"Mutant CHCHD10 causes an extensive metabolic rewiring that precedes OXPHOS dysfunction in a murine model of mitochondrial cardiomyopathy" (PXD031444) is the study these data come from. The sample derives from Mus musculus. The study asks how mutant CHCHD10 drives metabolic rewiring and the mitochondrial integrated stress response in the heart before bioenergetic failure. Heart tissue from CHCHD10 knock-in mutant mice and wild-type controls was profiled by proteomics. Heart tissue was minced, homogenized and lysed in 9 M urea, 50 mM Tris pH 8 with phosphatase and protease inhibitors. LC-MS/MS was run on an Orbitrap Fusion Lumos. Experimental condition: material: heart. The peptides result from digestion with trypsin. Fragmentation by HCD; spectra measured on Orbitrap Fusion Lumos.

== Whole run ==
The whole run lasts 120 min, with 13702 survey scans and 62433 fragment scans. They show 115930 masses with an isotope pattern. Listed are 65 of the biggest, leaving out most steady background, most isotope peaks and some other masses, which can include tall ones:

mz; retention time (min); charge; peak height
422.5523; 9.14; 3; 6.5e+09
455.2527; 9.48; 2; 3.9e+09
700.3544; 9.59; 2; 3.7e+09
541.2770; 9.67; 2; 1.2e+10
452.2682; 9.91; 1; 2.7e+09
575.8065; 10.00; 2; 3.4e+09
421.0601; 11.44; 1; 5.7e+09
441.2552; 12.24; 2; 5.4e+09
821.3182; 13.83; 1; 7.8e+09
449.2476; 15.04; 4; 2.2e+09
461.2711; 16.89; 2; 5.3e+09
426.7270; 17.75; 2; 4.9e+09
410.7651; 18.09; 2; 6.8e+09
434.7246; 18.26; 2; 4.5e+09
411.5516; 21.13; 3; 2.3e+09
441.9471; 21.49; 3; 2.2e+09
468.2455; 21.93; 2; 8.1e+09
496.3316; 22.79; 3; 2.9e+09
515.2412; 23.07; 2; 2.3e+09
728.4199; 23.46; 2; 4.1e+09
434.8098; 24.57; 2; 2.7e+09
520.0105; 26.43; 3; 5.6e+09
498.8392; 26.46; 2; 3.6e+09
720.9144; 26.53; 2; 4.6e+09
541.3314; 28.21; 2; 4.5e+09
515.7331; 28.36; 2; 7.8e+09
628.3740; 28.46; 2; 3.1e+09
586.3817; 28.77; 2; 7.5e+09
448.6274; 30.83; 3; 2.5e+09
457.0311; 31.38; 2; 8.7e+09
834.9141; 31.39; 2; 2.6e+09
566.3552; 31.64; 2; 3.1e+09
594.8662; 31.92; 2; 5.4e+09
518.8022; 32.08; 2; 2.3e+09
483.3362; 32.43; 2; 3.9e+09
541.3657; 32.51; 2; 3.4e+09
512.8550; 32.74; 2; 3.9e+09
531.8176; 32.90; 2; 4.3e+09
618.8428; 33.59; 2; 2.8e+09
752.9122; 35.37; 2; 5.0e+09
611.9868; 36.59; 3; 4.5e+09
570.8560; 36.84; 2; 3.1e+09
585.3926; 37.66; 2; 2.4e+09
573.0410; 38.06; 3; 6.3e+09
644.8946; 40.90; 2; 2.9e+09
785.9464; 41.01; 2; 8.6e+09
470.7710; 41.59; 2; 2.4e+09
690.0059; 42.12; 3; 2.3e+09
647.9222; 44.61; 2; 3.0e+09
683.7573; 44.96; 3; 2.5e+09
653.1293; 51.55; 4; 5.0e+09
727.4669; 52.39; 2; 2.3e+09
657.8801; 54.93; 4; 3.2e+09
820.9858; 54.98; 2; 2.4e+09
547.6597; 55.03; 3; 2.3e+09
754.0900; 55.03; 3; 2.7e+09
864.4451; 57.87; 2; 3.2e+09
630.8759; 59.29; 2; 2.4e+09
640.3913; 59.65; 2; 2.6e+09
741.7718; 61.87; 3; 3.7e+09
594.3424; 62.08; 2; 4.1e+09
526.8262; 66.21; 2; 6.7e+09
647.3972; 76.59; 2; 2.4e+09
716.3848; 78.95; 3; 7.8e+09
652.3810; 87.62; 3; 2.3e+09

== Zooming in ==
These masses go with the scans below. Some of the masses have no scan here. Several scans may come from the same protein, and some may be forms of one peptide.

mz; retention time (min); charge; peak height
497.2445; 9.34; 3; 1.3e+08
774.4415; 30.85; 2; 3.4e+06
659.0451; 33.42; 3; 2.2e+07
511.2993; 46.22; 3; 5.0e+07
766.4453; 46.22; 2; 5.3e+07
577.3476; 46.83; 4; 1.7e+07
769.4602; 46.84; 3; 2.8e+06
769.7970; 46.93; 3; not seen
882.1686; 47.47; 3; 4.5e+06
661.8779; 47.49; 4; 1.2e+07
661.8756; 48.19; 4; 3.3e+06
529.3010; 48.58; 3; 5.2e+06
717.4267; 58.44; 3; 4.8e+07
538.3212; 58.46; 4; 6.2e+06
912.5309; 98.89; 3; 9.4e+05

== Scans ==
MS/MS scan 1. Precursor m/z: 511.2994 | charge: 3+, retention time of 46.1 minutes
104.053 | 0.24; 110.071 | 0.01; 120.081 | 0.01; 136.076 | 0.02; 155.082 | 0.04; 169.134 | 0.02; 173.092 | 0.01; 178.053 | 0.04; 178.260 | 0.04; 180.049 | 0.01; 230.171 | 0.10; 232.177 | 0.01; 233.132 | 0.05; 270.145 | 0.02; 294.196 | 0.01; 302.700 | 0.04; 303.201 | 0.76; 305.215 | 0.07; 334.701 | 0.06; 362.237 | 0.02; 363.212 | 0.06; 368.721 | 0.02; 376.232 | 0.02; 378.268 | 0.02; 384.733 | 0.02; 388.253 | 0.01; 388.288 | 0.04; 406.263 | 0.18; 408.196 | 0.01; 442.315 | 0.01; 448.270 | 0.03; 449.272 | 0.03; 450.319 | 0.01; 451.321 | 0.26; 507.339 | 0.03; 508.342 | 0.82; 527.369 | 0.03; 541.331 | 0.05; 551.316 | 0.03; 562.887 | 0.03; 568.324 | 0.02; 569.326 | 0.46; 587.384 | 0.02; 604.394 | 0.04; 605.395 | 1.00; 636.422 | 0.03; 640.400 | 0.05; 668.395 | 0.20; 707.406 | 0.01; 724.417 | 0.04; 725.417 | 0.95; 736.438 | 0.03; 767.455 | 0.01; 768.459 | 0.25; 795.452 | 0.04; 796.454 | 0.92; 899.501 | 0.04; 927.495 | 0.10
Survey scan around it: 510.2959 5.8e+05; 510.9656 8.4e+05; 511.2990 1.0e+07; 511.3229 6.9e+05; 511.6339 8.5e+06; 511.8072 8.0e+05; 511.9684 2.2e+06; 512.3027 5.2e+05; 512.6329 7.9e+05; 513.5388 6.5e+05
Annotated peaks: 104.053 is imm. M | 136.076 is imm. Y | 155.082 is int. PG | 303.201 is y(3) 2+ | 305.215 is tag ion | 368.721 is y(4) 2+ | 378.268 is a(1) | 406.263 is b(1) | 451.321 is y(1) | 508.342 is y(2) | 541.331 is a(2) | 551.316 is b(2)-H2O | 569.326 is b(2) | 587.384 is y(3)-H2O | 605.395 is y(3) | 640.400 is a(3) | 668.395 is b(3) | 707.406 is b(4)-H2O | 725.417 is b(4) | 736.438 is y(4) | 768.459 is a(5) | 796.454 is b(5) | 899.501 is a(6) | 927.495 is b(6)
Peptide call: (+304.21)-TYVGAMPGK(+304.21), near certain
Protein: Lon protease homolog, mitochondrial (Lonp1, Q8CGK3)

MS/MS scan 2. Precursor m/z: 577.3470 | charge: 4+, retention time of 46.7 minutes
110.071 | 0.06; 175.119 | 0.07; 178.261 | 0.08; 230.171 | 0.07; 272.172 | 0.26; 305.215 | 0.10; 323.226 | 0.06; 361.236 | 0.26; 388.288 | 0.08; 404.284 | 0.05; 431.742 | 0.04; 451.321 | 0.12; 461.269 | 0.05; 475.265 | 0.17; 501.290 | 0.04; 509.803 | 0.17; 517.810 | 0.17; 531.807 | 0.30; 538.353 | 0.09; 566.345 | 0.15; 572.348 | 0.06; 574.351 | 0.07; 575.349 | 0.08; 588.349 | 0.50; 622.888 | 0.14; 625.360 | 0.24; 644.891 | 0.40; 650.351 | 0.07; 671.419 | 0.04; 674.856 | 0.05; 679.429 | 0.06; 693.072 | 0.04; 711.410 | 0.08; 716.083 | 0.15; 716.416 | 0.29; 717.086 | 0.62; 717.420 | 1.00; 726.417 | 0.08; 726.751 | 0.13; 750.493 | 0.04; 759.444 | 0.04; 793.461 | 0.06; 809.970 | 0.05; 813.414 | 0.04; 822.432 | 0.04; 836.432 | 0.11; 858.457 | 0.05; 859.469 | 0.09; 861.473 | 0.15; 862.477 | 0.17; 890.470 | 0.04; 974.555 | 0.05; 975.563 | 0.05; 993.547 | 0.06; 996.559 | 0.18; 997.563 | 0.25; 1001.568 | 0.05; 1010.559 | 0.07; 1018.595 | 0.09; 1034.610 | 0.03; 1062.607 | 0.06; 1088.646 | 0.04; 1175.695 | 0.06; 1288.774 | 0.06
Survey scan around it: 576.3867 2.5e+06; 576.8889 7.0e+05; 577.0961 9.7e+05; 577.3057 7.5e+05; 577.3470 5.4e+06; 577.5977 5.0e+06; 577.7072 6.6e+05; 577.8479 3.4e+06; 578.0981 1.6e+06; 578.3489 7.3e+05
Annotated peaks: 305.215 is tag ion | 361.236 is y(3) 2+ | 451.321 is y(1) | 475.265 is b(6) 2+ | 501.290 is y(6)-NH3 2+ | 509.803 is y(6) 2+ | 531.807 is b(7) 2+ | 566.345 is y(7) 2+ | 572.348 is b(3)-NH3 | 588.349 is b(8) 2+ | 622.888 is y(8) 2+ | 644.891 is b(9) 2+ | 671.419 is b(4)-NH3 | 679.429 is y(9) 2+ | 759.444 is y(10) 2+ | 793.461 is b(12) 2+ | 809.970 is y(11) 2+ | 1001.568 is y(6)-NH3 | 1018.595 is y(6) | 1034.610 is a(7) | 1062.607 is b(7) | 1175.695 is b(8) | 1288.774 is b(9)
Peptide call: (+304.21)-RAGVTC(+57.02)IILPAENRK(+304.21), near certain
Protein: Lon protease homolog, mitochondrial (Lonp1, Q8CGK3)

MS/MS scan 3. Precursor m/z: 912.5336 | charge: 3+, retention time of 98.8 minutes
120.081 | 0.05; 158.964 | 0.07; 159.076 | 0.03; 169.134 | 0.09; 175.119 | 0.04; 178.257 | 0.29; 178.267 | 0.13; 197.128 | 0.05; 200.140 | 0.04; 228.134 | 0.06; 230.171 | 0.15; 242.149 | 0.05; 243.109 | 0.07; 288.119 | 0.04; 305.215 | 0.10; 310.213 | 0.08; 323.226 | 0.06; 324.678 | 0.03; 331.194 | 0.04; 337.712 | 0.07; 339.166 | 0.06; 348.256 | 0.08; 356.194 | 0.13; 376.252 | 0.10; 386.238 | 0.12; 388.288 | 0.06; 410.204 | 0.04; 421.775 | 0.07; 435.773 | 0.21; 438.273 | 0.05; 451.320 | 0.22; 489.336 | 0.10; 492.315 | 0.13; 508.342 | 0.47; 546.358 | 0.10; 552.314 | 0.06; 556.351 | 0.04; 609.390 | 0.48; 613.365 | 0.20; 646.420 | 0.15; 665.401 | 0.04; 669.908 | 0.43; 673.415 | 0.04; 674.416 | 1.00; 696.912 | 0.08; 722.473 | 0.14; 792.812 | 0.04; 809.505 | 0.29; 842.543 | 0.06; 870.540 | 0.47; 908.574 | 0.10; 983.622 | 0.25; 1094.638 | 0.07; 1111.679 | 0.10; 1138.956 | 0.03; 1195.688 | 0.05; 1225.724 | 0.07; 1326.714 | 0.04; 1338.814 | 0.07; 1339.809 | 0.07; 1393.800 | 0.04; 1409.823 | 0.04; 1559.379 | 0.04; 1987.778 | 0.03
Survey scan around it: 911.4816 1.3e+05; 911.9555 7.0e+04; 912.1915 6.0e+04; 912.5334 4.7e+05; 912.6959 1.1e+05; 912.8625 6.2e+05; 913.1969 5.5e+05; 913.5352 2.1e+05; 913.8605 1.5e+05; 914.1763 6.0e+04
Annotated peaks: 159.076 is int. TG | 169.134 is int. PV-CO | 197.128 is int. PV | 200.140 is int. NL-CO | 228.134 is int. NL | 242.149 is int. LQ | 243.109 is int. QN | 288.119 is int. TGE | 305.215 is tag ion | 310.213 is int. PVL | 348.256 is a(1) | 356.194 is int. LQN | 376.252 is b(1) | 438.273 is int. QPVL | 451.320 is y(1) | 489.336 is b(2) | 508.342 is y(2) | 546.358 is b(3) | 552.314 is int. PVLQN | 609.390 is y(3) | 646.420 is a(4) | 665.401 is int. PVLQNL | 674.416 is b(4) | 722.473 is y(4) | 809.505 is y(5) | 842.543 is a(6) | 870.540 is b(6) | 908.574 is y(6) | 983.622 is b(7) | 1094.638 is y(8) | 1111.679 is b(8) | 1195.688 is y(9) | 1225.724 is b(9) | 1338.814 is b(10) | 1339.809 is b(10) 13C
Peptide call: (+304.21)-ALGQPVLQNLAMTGEVSLTGK(+304.21), very likely
Protein: Lon protease homolog, mitochondrial (Lonp1, Q8CGK3)

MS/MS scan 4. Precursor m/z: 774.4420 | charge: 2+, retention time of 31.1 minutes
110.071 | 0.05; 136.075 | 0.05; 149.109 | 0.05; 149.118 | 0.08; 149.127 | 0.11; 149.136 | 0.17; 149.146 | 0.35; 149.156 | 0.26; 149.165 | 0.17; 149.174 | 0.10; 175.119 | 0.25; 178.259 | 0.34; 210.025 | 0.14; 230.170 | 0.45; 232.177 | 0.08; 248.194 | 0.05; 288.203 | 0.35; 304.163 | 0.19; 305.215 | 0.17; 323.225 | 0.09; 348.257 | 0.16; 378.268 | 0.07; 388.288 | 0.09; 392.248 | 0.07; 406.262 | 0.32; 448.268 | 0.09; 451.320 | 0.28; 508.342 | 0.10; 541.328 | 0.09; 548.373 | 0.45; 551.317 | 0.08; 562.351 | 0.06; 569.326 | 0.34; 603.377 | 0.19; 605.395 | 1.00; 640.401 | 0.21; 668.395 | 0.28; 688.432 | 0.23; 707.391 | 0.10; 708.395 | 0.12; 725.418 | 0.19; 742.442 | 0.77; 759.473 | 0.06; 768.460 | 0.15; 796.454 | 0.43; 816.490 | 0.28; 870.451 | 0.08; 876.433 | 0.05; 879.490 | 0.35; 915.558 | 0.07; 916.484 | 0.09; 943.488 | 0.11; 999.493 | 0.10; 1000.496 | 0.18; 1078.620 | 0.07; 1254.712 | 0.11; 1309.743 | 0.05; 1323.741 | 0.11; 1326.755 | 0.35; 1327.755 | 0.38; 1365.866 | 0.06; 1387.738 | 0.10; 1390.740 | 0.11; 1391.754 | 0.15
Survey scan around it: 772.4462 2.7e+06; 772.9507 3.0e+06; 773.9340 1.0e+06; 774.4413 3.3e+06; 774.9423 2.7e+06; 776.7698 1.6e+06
Relative to scan 1, the neutral mass is about 15.99 Da heavier. Shared peaks include scan 1's b(1), b(2), b(3), b(4), b(5), y(1), y(2) and y(3). Moved by the same mass: that scan's b(6) to 943.488.
Annotated peaks: 136.075 is imm. Y | 305.215 is tag ion | 378.268 is a(1) | 406.262 is b(1) | 451.320 is y(1) | 508.342 is y(2) | 541.328 is a(2) | 551.317 is b(2)-H2O | 569.326 is b(2) | 605.395 is y(3) | 640.401 is a(3) | 668.395 is b(3) | 688.432 is y(4)-CH4SO | 725.418 is b(4) | 742.442 is parent-CH4SO 2+ | 759.473 is y(5)-CH4SO | 768.460 is a(5) | 796.454 is b(5) | 816.490 is y(6)-CH4SO | 879.490 is b(6)-CH4SO | 915.558 is y(7)-CH4SO | 943.488 is b(6) | 1078.620 is y(8)-CH4SO
Peptide call: (+304.21)-TYVGAM(+15.99)PGK(+304.21), near certain
Protein: Lon protease homolog, mitochondrial (Lonp1, Q8CGK3)

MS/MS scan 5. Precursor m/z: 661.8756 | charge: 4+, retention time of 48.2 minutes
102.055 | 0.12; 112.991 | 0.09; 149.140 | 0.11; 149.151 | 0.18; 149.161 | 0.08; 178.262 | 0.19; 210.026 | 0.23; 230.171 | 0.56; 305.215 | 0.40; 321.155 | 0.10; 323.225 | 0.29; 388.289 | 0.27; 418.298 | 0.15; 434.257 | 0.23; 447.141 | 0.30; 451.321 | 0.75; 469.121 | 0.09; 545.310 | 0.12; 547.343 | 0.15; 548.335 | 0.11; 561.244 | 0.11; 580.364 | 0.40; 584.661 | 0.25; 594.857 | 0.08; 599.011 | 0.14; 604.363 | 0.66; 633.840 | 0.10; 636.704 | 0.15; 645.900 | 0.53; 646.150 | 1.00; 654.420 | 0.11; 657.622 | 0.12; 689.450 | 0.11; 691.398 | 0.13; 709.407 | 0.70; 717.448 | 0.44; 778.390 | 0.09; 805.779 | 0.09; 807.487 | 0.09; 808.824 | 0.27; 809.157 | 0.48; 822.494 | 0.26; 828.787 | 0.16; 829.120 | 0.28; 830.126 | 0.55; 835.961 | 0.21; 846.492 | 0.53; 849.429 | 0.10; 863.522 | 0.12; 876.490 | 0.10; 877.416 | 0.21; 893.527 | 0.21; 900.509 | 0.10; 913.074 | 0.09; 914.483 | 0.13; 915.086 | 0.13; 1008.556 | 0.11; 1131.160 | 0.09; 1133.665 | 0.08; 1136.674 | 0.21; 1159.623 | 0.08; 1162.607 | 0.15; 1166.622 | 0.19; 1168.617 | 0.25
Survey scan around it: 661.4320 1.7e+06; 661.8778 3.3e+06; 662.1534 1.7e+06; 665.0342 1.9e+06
Annotated peaks: 102.055 is a(1) | 305.215 is tag ion | 451.321 is y(1) | 545.310 is b(7) 2+ | 580.364 is y(2) | 584.661 is b(10) 3+ | 657.622 is parent-NH3 4+ | 691.398 is y(3)-H2O | 709.407 is y(3) | 778.390 is int. DDK(+304.21)D | 822.494 is y(4) | 835.961 is y(9) 2+ | 876.490 is b(10) 2+ | 893.527 is y(5) | 1008.556 is y(6)
Peptide call: ELGLEK(+304.21)DDK(+304.21)DAIEEK(+304.21), near certain
Protein: Lon protease homolog, mitochondrial (Lonp1, Q8CGK3)

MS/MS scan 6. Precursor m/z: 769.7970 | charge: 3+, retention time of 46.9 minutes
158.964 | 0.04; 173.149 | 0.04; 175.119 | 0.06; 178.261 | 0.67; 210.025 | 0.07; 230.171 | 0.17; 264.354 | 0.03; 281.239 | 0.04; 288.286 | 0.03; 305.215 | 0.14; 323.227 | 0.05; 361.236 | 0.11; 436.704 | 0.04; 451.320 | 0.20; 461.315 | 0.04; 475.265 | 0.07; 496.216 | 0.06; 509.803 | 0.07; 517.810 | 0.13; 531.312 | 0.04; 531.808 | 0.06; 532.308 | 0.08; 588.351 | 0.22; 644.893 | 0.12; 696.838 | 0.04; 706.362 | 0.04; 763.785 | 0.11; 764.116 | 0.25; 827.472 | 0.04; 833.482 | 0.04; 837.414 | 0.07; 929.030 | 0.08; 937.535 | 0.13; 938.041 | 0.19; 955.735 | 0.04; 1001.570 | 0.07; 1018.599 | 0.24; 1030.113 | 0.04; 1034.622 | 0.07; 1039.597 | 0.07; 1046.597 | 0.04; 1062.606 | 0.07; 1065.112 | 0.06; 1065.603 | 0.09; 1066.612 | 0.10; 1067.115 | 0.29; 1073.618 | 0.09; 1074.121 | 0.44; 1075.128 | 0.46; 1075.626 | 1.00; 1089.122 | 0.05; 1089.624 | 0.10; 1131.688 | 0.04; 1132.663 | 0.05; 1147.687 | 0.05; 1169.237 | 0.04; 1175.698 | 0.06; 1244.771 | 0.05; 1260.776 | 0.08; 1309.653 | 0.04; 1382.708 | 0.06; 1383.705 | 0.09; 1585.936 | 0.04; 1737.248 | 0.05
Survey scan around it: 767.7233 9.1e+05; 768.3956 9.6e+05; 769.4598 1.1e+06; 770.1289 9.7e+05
Annotated peaks: 305.215 is tag ion | 361.236 is y(3) 2+ | 451.320 is y(1) | 461.315 is b(1) | 475.265 is b(6) 2+ | 509.803 is y(6) 2+ | 531.808 is b(7) 2+ | 532.308 is b(7) 2+ 13C | 588.351 is b(8) 2+ | 644.893 is b(9) 2+ | 763.785 is parent-NH3 3+ | 764.116 is parent-NH3 3+ 13C | 833.482 is y(4)-NH3 | 1001.570 is y(6)-NH3 | 1018.599 is y(6) | 1062.606 is b(7) | 1131.688 is y(7) | 1175.698 is b(8) | 1244.771 is y(8)
Peptide call: (+304.21)-RAGVTC(+57.02)IILPAENRK(+304.21) isolated at M+1, near certain
Protein: Lon protease homolog, mitochondrial (Lonp1, Q8CGK3)

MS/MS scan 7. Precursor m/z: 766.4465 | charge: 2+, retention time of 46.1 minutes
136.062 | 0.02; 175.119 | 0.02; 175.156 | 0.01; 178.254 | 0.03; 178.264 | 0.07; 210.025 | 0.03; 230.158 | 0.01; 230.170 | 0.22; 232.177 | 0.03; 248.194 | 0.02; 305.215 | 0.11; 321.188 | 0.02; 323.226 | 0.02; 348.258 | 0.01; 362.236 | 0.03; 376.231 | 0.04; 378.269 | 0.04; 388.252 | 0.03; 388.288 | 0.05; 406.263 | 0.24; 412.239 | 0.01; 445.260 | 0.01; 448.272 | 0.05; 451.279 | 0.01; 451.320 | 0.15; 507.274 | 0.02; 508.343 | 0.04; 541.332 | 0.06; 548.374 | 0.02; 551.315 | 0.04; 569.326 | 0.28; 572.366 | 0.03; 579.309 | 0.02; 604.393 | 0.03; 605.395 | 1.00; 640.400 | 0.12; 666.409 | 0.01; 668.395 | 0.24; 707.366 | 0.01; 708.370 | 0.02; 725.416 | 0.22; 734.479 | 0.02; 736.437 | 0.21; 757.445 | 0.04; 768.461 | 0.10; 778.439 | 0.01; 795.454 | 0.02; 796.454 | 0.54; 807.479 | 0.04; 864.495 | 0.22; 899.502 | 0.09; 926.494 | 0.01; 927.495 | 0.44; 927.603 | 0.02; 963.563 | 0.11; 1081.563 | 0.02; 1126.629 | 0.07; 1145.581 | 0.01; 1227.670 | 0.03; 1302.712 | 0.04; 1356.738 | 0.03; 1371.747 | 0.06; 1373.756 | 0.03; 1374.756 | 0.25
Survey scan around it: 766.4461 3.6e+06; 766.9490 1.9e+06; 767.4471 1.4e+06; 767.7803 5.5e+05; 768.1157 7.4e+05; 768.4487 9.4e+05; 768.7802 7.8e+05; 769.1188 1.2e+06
Same neutral mass as scan 1, at another charge and at about the same time. The peaks in common include scan 1's b(3), b(4), b(5), b(6), y(1), y(2), y(3) and y(4).
Annotated peaks: 305.215 is tag ion | 378.269 is a(1) | 406.263 is b(1) | 451.320 is y(1) | 508.343 is y(2) | 541.332 is a(2) | 551.315 is b(2)-H2O | 569.326 is b(2) | 605.395 is y(3) | 640.400 is a(3) | 668.395 is b(3) | 725.416 is b(4) | 736.437 is y(4) | 757.445 is parent-H2O 2+ | 768.461 is a(5) | 778.439 is b(5)-H2O | 796.454 is b(5) | 807.479 is y(5) | 864.495 is y(6) | 899.502 is a(6) | 927.495 is b(6) | 963.563 is y(7) | 1081.563 is b(8) | 1126.629 is y(8)
Peptide call: (+304.21)-TYVGAMPGK(+304.21), near certain
Protein: Lon protease homolog, mitochondrial (Lonp1, Q8CGK3)

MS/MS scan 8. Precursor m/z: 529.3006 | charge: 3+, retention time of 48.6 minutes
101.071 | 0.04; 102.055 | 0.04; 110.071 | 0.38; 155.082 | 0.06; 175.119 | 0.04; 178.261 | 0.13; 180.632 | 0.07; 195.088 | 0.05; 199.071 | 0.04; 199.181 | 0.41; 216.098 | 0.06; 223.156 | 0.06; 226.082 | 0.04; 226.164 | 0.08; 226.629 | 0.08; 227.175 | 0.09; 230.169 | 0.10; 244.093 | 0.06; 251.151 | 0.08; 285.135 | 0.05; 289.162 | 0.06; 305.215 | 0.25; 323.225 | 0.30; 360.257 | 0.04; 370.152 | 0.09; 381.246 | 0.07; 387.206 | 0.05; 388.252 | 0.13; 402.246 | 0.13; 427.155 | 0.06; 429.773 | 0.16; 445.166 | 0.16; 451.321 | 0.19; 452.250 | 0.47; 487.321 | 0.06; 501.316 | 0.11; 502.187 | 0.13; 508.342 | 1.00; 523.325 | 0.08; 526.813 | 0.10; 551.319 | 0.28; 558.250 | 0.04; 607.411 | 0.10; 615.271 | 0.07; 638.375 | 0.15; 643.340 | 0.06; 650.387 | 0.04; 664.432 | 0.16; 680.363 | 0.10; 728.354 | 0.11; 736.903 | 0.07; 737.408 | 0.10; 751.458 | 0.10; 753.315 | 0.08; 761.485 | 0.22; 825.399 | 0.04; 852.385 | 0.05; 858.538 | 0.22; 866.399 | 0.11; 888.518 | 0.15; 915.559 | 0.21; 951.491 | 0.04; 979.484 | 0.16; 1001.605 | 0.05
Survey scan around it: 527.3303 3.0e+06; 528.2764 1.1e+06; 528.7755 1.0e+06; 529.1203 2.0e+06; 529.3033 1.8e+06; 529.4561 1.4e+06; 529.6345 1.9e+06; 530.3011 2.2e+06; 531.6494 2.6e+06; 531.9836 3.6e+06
Annotated peaks: 110.071 is imm. H | 155.082 is int. GP | 195.088 is int. HG | 199.181 is a(2) | 226.164 is y(1) 2+ | 227.175 is b(2) | 285.135 is int. FH | 305.215 is tag ion | 381.246 is y(5) 2+ | 387.206 is b(3) | 429.773 is y(6) 2+ | 445.166 is int. C(+57.02)FH | 451.321 is y(1) | 502.187 is int. C(+57.02)FHG | 508.342 is y(2) | 526.813 is y(8) 2+ | 558.250 is int. LC(+57.02)FH | 607.411 is y(3) | 664.432 is y(4) | 680.363 is y(10) 2+ | 728.354 is b(6) | 736.903 is y(11) 2+ | 737.408 is y(11) 2+ 13C | 761.485 is y(5) | 858.538 is y(6) | 915.559 is y(7) | 951.491 is a(9) | 979.484 is b(9)
Peptide call: ILC(+57.02)FHGPPGVGK(+304.21), near certain
Protein: Lon protease homolog, mitochondrial (Lonp1, Q8CGK3)

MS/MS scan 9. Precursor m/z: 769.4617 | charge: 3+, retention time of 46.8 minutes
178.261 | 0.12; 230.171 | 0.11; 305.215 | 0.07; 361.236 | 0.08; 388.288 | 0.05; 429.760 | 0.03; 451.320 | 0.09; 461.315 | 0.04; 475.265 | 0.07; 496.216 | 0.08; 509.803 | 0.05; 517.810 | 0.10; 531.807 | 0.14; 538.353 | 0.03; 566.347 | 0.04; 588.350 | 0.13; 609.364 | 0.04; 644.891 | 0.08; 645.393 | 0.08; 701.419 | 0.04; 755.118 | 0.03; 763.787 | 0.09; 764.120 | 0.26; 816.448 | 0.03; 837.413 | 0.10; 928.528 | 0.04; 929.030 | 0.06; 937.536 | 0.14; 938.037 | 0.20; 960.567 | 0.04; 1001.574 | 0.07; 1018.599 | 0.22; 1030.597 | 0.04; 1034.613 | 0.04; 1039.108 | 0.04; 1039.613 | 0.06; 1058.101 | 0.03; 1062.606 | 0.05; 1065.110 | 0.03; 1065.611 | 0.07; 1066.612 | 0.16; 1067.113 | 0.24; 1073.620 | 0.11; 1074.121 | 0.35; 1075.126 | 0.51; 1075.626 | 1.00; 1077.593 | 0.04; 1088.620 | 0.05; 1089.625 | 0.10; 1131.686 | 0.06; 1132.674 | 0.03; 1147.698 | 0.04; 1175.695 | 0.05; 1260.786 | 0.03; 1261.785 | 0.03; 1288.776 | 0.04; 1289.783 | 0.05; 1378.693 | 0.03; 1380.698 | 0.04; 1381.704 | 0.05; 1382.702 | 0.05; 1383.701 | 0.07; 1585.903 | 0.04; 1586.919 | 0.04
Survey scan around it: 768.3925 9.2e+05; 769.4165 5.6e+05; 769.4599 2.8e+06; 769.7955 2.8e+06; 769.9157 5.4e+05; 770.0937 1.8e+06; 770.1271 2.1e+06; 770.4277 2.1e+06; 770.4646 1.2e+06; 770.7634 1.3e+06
Same neutral mass as scan 2, in a different charge state and at about the same time. Recurring here: that scan's b(8) 2+, b(9), b(9) 2+, y(1), y(3) 2+, y(6), y(6) 2+ and y(7) 2+.
Annotated peaks: 305.215 is tag ion | 361.236 is y(3) 2+ | 451.320 is y(1) | 461.315 is b(1) | 475.265 is b(6) 2+ | 509.803 is y(6) 2+ | 531.807 is b(7) 2+ | 566.347 is y(7) 2+ | 588.350 is b(8) 2+ | 644.891 is b(9) 2+ | 645.393 is b(9) 2+ 13C | 763.787 is parent-NH3 3+ | 928.528 is b(14) 2+ | 929.030 is b(14) 2+ 13C | 1001.574 is y(6)-NH3 | 1018.599 is y(6) | 1034.613 is a(7) | 1062.606 is b(7) | 1131.686 is y(7) | 1147.698 is a(8) | 1175.695 is b(8) | 1260.786 is a(9) | 1261.785 is a(9) 13C | 1288.776 is b(9) | 1289.783 is b(9) 13C | 1585.903 is b(12) | 1586.919 is b(12) 13C
Peptide call: (+304.21)-RAGVTC(+57.02)IILPAENRK(+304.21), near certain
Protein: Lon protease homolog, mitochondrial (Lonp1, Q8CGK3)

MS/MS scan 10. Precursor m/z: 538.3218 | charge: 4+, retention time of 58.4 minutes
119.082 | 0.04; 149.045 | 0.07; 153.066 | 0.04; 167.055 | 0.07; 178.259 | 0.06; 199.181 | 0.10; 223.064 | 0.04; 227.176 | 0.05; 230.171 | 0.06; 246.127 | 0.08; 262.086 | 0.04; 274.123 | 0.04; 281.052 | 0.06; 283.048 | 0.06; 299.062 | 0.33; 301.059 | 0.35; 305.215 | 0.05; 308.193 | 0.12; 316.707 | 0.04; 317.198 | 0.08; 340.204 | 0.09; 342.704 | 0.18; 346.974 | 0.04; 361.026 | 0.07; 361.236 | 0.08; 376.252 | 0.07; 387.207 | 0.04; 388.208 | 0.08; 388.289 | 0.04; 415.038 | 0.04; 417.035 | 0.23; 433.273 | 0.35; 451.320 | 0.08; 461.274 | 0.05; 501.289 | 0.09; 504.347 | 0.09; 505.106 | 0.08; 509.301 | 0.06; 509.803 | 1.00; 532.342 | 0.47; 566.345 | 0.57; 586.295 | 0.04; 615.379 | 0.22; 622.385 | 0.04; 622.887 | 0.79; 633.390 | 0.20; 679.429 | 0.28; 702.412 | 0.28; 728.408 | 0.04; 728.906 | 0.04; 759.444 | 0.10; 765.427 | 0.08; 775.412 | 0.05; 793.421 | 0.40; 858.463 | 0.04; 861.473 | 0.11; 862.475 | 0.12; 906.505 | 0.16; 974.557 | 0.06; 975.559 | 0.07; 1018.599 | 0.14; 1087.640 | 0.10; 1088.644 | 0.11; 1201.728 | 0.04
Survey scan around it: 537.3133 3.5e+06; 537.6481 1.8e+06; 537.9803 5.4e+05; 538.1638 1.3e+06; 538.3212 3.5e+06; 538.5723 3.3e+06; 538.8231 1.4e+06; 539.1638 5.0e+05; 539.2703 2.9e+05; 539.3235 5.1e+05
Relative to scan 2, the neutral mass is about 156.10 Da lighter. Recurring here: that scan's y(1), y(3) 2+, y(6), y(6) 2+, y(7) 2+, y(8) 2+, y(9) 2+ and y(10) 2+. Moved by the same mass: that scan's b(7) to 906.505 (b(6) here).
Annotated peaks: 199.181 is int. II-CO | 227.176 is int. II | 246.127 is int. C(+57.02)I-CO | 262.086 is int. TC(+57.02) | 274.123 is int. C(+57.02)I | 305.215 is tag ion | 340.204 is y(6) 3+ | 361.236 is y(3) 2+ | 376.252 is b(1) | 387.207 is int. C(+57.02)II | 433.273 is b(2) | 451.320 is y(1) | 461.274 is y(5) 2+ | 501.289 is y(6)-NH3 2+ | 504.347 is a(3) | 509.803 is y(6) 2+ | 532.342 is b(3) | 566.345 is y(7) 2+ | 615.379 is b(4)-H2O | 622.887 is y(8) 2+ | 633.390 is b(4) | 679.429 is y(9) 2+ | 759.444 is y(10) 2+ | 765.427 is a(5) | 775.412 is b(5)-H2O | 793.421 is b(5) | 906.505 is b(6) | 1018.599 is y(6)
Peptide call: (+304.21)-AGVTC(+57.02)IILPAENRK(+304.21), near certain
Protein: Lon protease homolog, mitochondrial (Lonp1, Q8CGK3)

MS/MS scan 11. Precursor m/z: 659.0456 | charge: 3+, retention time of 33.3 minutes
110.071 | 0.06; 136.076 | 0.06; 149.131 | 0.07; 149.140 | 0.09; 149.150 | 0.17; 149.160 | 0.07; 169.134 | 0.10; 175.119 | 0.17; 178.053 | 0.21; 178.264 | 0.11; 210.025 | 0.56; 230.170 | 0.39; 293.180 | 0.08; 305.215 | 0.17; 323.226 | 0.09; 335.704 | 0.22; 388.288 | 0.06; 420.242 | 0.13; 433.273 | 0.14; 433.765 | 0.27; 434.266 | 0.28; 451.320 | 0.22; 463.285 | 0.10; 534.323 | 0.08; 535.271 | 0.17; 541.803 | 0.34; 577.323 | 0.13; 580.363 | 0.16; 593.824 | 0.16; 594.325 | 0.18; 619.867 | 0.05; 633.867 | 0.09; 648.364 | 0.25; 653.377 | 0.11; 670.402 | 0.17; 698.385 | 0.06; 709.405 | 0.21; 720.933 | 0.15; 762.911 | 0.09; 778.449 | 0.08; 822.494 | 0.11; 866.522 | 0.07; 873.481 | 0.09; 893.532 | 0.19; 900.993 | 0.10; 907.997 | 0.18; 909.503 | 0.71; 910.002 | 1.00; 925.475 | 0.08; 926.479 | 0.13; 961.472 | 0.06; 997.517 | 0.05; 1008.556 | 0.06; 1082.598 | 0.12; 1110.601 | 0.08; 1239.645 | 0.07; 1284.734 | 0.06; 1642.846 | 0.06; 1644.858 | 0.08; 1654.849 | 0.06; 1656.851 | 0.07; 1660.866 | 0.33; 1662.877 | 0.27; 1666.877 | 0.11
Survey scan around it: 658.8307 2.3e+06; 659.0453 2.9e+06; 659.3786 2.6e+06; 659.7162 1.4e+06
Compared with scan 5, the neutral mass is about 669.36 Da lighter. The peaks in common include that scan's y(1), y(2), y(3), y(4), y(5) and y(6). Moved by the same mass, divided by the ion's charge: scan 5's b(10) 2+ to 541.803 (b(4) 2+ here).
Annotated peaks: 305.215 is tag ion | 420.242 is b(1) | 451.320 is y(1) | 535.271 is b(2) | 541.803 is b(4) 2+ | 577.323 is b(5) 2+ | 580.363 is y(2) | 633.867 is b(6) 2+ | 653.377 is parent-NH3 3+ | 698.385 is b(7) 2+ | 709.405 is y(3) | 720.933 is y(7) 2+ | 762.911 is b(8) 2+ | 778.449 is y(8) 2+ | 822.494 is y(4) | 893.532 is y(5) | 1008.556 is y(6) | 1082.598 is b(4)
Peptide call: (+304.21)-DDK(+304.21)DAIEEK(+304.21), near certain
Protein: Lon protease homolog, mitochondrial (Lonp1, Q8CGK3)

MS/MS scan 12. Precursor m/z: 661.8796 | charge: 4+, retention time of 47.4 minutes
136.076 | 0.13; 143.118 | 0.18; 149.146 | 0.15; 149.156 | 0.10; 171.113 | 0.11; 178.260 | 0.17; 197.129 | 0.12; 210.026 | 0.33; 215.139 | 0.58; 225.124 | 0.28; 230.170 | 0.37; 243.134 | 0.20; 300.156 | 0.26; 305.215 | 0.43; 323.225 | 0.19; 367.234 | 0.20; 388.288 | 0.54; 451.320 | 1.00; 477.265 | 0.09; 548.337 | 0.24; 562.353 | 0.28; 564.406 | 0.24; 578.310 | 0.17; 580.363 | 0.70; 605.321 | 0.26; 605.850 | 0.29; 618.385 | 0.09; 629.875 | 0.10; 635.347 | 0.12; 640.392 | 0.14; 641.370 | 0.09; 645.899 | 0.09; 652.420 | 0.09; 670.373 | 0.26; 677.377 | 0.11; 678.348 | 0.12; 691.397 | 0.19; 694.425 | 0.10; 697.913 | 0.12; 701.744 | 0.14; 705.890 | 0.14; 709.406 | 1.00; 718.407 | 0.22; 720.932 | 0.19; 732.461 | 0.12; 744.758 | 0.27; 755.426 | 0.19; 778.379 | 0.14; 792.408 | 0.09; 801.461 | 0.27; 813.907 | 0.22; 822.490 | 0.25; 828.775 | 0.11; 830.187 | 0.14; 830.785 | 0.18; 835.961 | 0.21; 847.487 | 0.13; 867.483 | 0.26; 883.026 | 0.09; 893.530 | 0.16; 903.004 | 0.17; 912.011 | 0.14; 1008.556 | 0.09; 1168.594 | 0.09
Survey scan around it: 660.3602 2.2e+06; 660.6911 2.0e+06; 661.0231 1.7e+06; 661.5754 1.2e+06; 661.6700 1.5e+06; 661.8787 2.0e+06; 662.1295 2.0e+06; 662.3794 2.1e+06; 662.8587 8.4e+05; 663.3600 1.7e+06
Same precursor as scan 5. Shared peaks include that scan's y(1), y(2), y(3), y(4), y(5), y(6) and y(9) 2+.
Annotated peaks: 143.118 is int. LG-CO | 171.113 is int. LG | 215.139 is a(2) | 225.124 is b(2)-H2O | 243.134 is b(2) | 300.156 is b(3) | 305.215 is tag ion | 451.320 is y(1) | 548.337 is int. K(+304.21)D | 562.353 is y(2)-H2O | 580.363 is y(2) | 677.377 is int. EK(+304.21)D | 691.397 is y(3)-H2O | 701.744 is y(10) 3+ | 709.406 is y(3) | 720.932 is y(7) 2+ | 732.461 is int. GLEK(+304.21) | 744.758 is y(11) 3+ | 792.408 is int. EK(+304.21)DD | 801.461 is y(13) 3+ | 822.490 is y(4) | 835.961 is y(9) 2+ | 867.483 is b(10)-H2O 2+ | 893.530 is y(5) | 903.004 is b(11)-H2O 2+ | 912.011 is b(11) 2+ | 1008.556 is y(6)
Peptide call: ELGLEK(+304.21)DDK(+304.21)DAIEEK(+304.21), near certain
Protein: Lon protease homolog, mitochondrial (Lonp1, Q8CGK3)

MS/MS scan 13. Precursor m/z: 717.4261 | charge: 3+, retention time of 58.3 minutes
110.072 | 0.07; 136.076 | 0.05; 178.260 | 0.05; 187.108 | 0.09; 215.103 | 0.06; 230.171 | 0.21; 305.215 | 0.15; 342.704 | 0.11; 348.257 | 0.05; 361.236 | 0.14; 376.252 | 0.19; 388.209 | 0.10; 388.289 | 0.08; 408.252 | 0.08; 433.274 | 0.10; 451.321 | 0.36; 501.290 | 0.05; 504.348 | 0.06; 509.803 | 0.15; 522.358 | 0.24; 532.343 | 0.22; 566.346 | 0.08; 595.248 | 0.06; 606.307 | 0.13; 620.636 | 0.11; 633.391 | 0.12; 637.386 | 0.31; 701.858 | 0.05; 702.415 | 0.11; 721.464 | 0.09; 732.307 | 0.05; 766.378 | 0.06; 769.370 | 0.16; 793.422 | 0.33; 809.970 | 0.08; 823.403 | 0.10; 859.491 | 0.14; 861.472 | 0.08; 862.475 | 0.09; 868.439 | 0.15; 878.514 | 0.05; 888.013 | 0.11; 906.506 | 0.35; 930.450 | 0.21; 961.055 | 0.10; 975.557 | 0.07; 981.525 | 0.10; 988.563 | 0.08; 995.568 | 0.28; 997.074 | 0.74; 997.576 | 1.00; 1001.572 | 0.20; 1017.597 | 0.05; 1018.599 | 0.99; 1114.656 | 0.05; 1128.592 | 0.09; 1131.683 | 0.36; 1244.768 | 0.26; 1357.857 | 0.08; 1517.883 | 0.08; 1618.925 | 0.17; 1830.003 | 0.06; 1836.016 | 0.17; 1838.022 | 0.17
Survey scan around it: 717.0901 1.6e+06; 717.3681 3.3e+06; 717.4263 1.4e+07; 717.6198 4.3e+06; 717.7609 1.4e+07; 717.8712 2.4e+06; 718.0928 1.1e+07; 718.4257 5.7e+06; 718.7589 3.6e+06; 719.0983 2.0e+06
Same neutral mass as scan 10, at another charge and at about the same time. Shared peaks include that scan's b(4), b(5), b(6), y(1), y(3) 2+, y(6), y(6) 2+ and y(7) 2+.
Annotated peaks: 305.215 is tag ion | 348.257 is a(1) | 361.236 is y(3) 2+ | 376.252 is b(1) | 433.274 is b(2) | 451.321 is y(1) | 501.290 is y(6)-NH3 2+ | 504.348 is a(3) | 509.803 is y(6) 2+ | 532.343 is b(3) | 566.346 is y(7) 2+ | 633.391 is b(4) | 721.464 is y(3) | 793.422 is b(5) | 809.970 is y(11) 2+ | 878.514 is a(6) | 888.013 is y(13) 2+ | 906.506 is b(6) | 1001.572 is b(7)-H2O | 1018.599 is y(6) | 1114.656 is b(8)-H2O | 1131.683 is y(7) | 1244.768 is y(8) | 1357.857 is y(9) | 1517.883 is y(10) | 1618.925 is y(11)
Peptide call: (+304.21)-AGVTC(+57.02)IILPAENRK(+304.21), near certain
Protein: Lon protease homolog, mitochondrial (Lonp1, Q8CGK3)

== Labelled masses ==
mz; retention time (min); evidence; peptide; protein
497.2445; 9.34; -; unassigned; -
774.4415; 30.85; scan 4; (+304.21)-TYVGAM(+15.99)PGK(+304.21); Lonp1
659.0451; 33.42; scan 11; (+304.21)-DDK(+304.21)DAIEEK(+304.21); Lonp1
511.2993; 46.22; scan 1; (+304.21)-TYVGAMPGK(+304.21); Lonp1
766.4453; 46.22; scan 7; (+304.21)-TYVGAMPGK(+304.21); Lonp1
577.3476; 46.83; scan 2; (+304.21)-RAGVTC(+57.02)IILPAENRK(+304.21); Lonp1
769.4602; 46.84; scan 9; (+304.21)-RAGVTC(+57.02)IILPAENRK(+304.21); Lonp1
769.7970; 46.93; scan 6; (+304.21)-RAGVTC(+57.02)IILPAENRK(+304.21) isolated at M+1; Lonp1
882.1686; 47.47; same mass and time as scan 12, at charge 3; ELGLEK(+304.21)DDK(+304.21)DAIEEK(+304.21); Lonp1
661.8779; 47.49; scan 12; ELGLEK(+304.21)DDK(+304.21)DAIEEK(+304.21); Lonp1
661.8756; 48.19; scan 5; ELGLEK(+304.21)DDK(+304.21)DAIEEK(+304.21); Lonp1
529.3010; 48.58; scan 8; ILC(+57.02)FHGPPGVGK(+304.21); Lonp1
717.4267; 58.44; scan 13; (+304.21)-AGVTC(+57.02)IILPAENRK(+304.21); Lonp1
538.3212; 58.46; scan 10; (+304.21)-AGVTC(+57.02)IILPAENRK(+304.21); Lonp1
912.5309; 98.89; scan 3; (+304.21)-ALGQPVLQNLAMTGEVSLTGK(+304.21); Lonp1

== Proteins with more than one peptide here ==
- Scans 1, 2, 3, 4, 5, 6, 7, 8, 9, 10, 11, 12 and 13: 7 peptides of Lon protease homolog, mitochondrial (Lonp1, Q8CGK3). These scans cover residues 395-409, 507-518, 553-561, 857-877 and 893-907 of its 949 residues.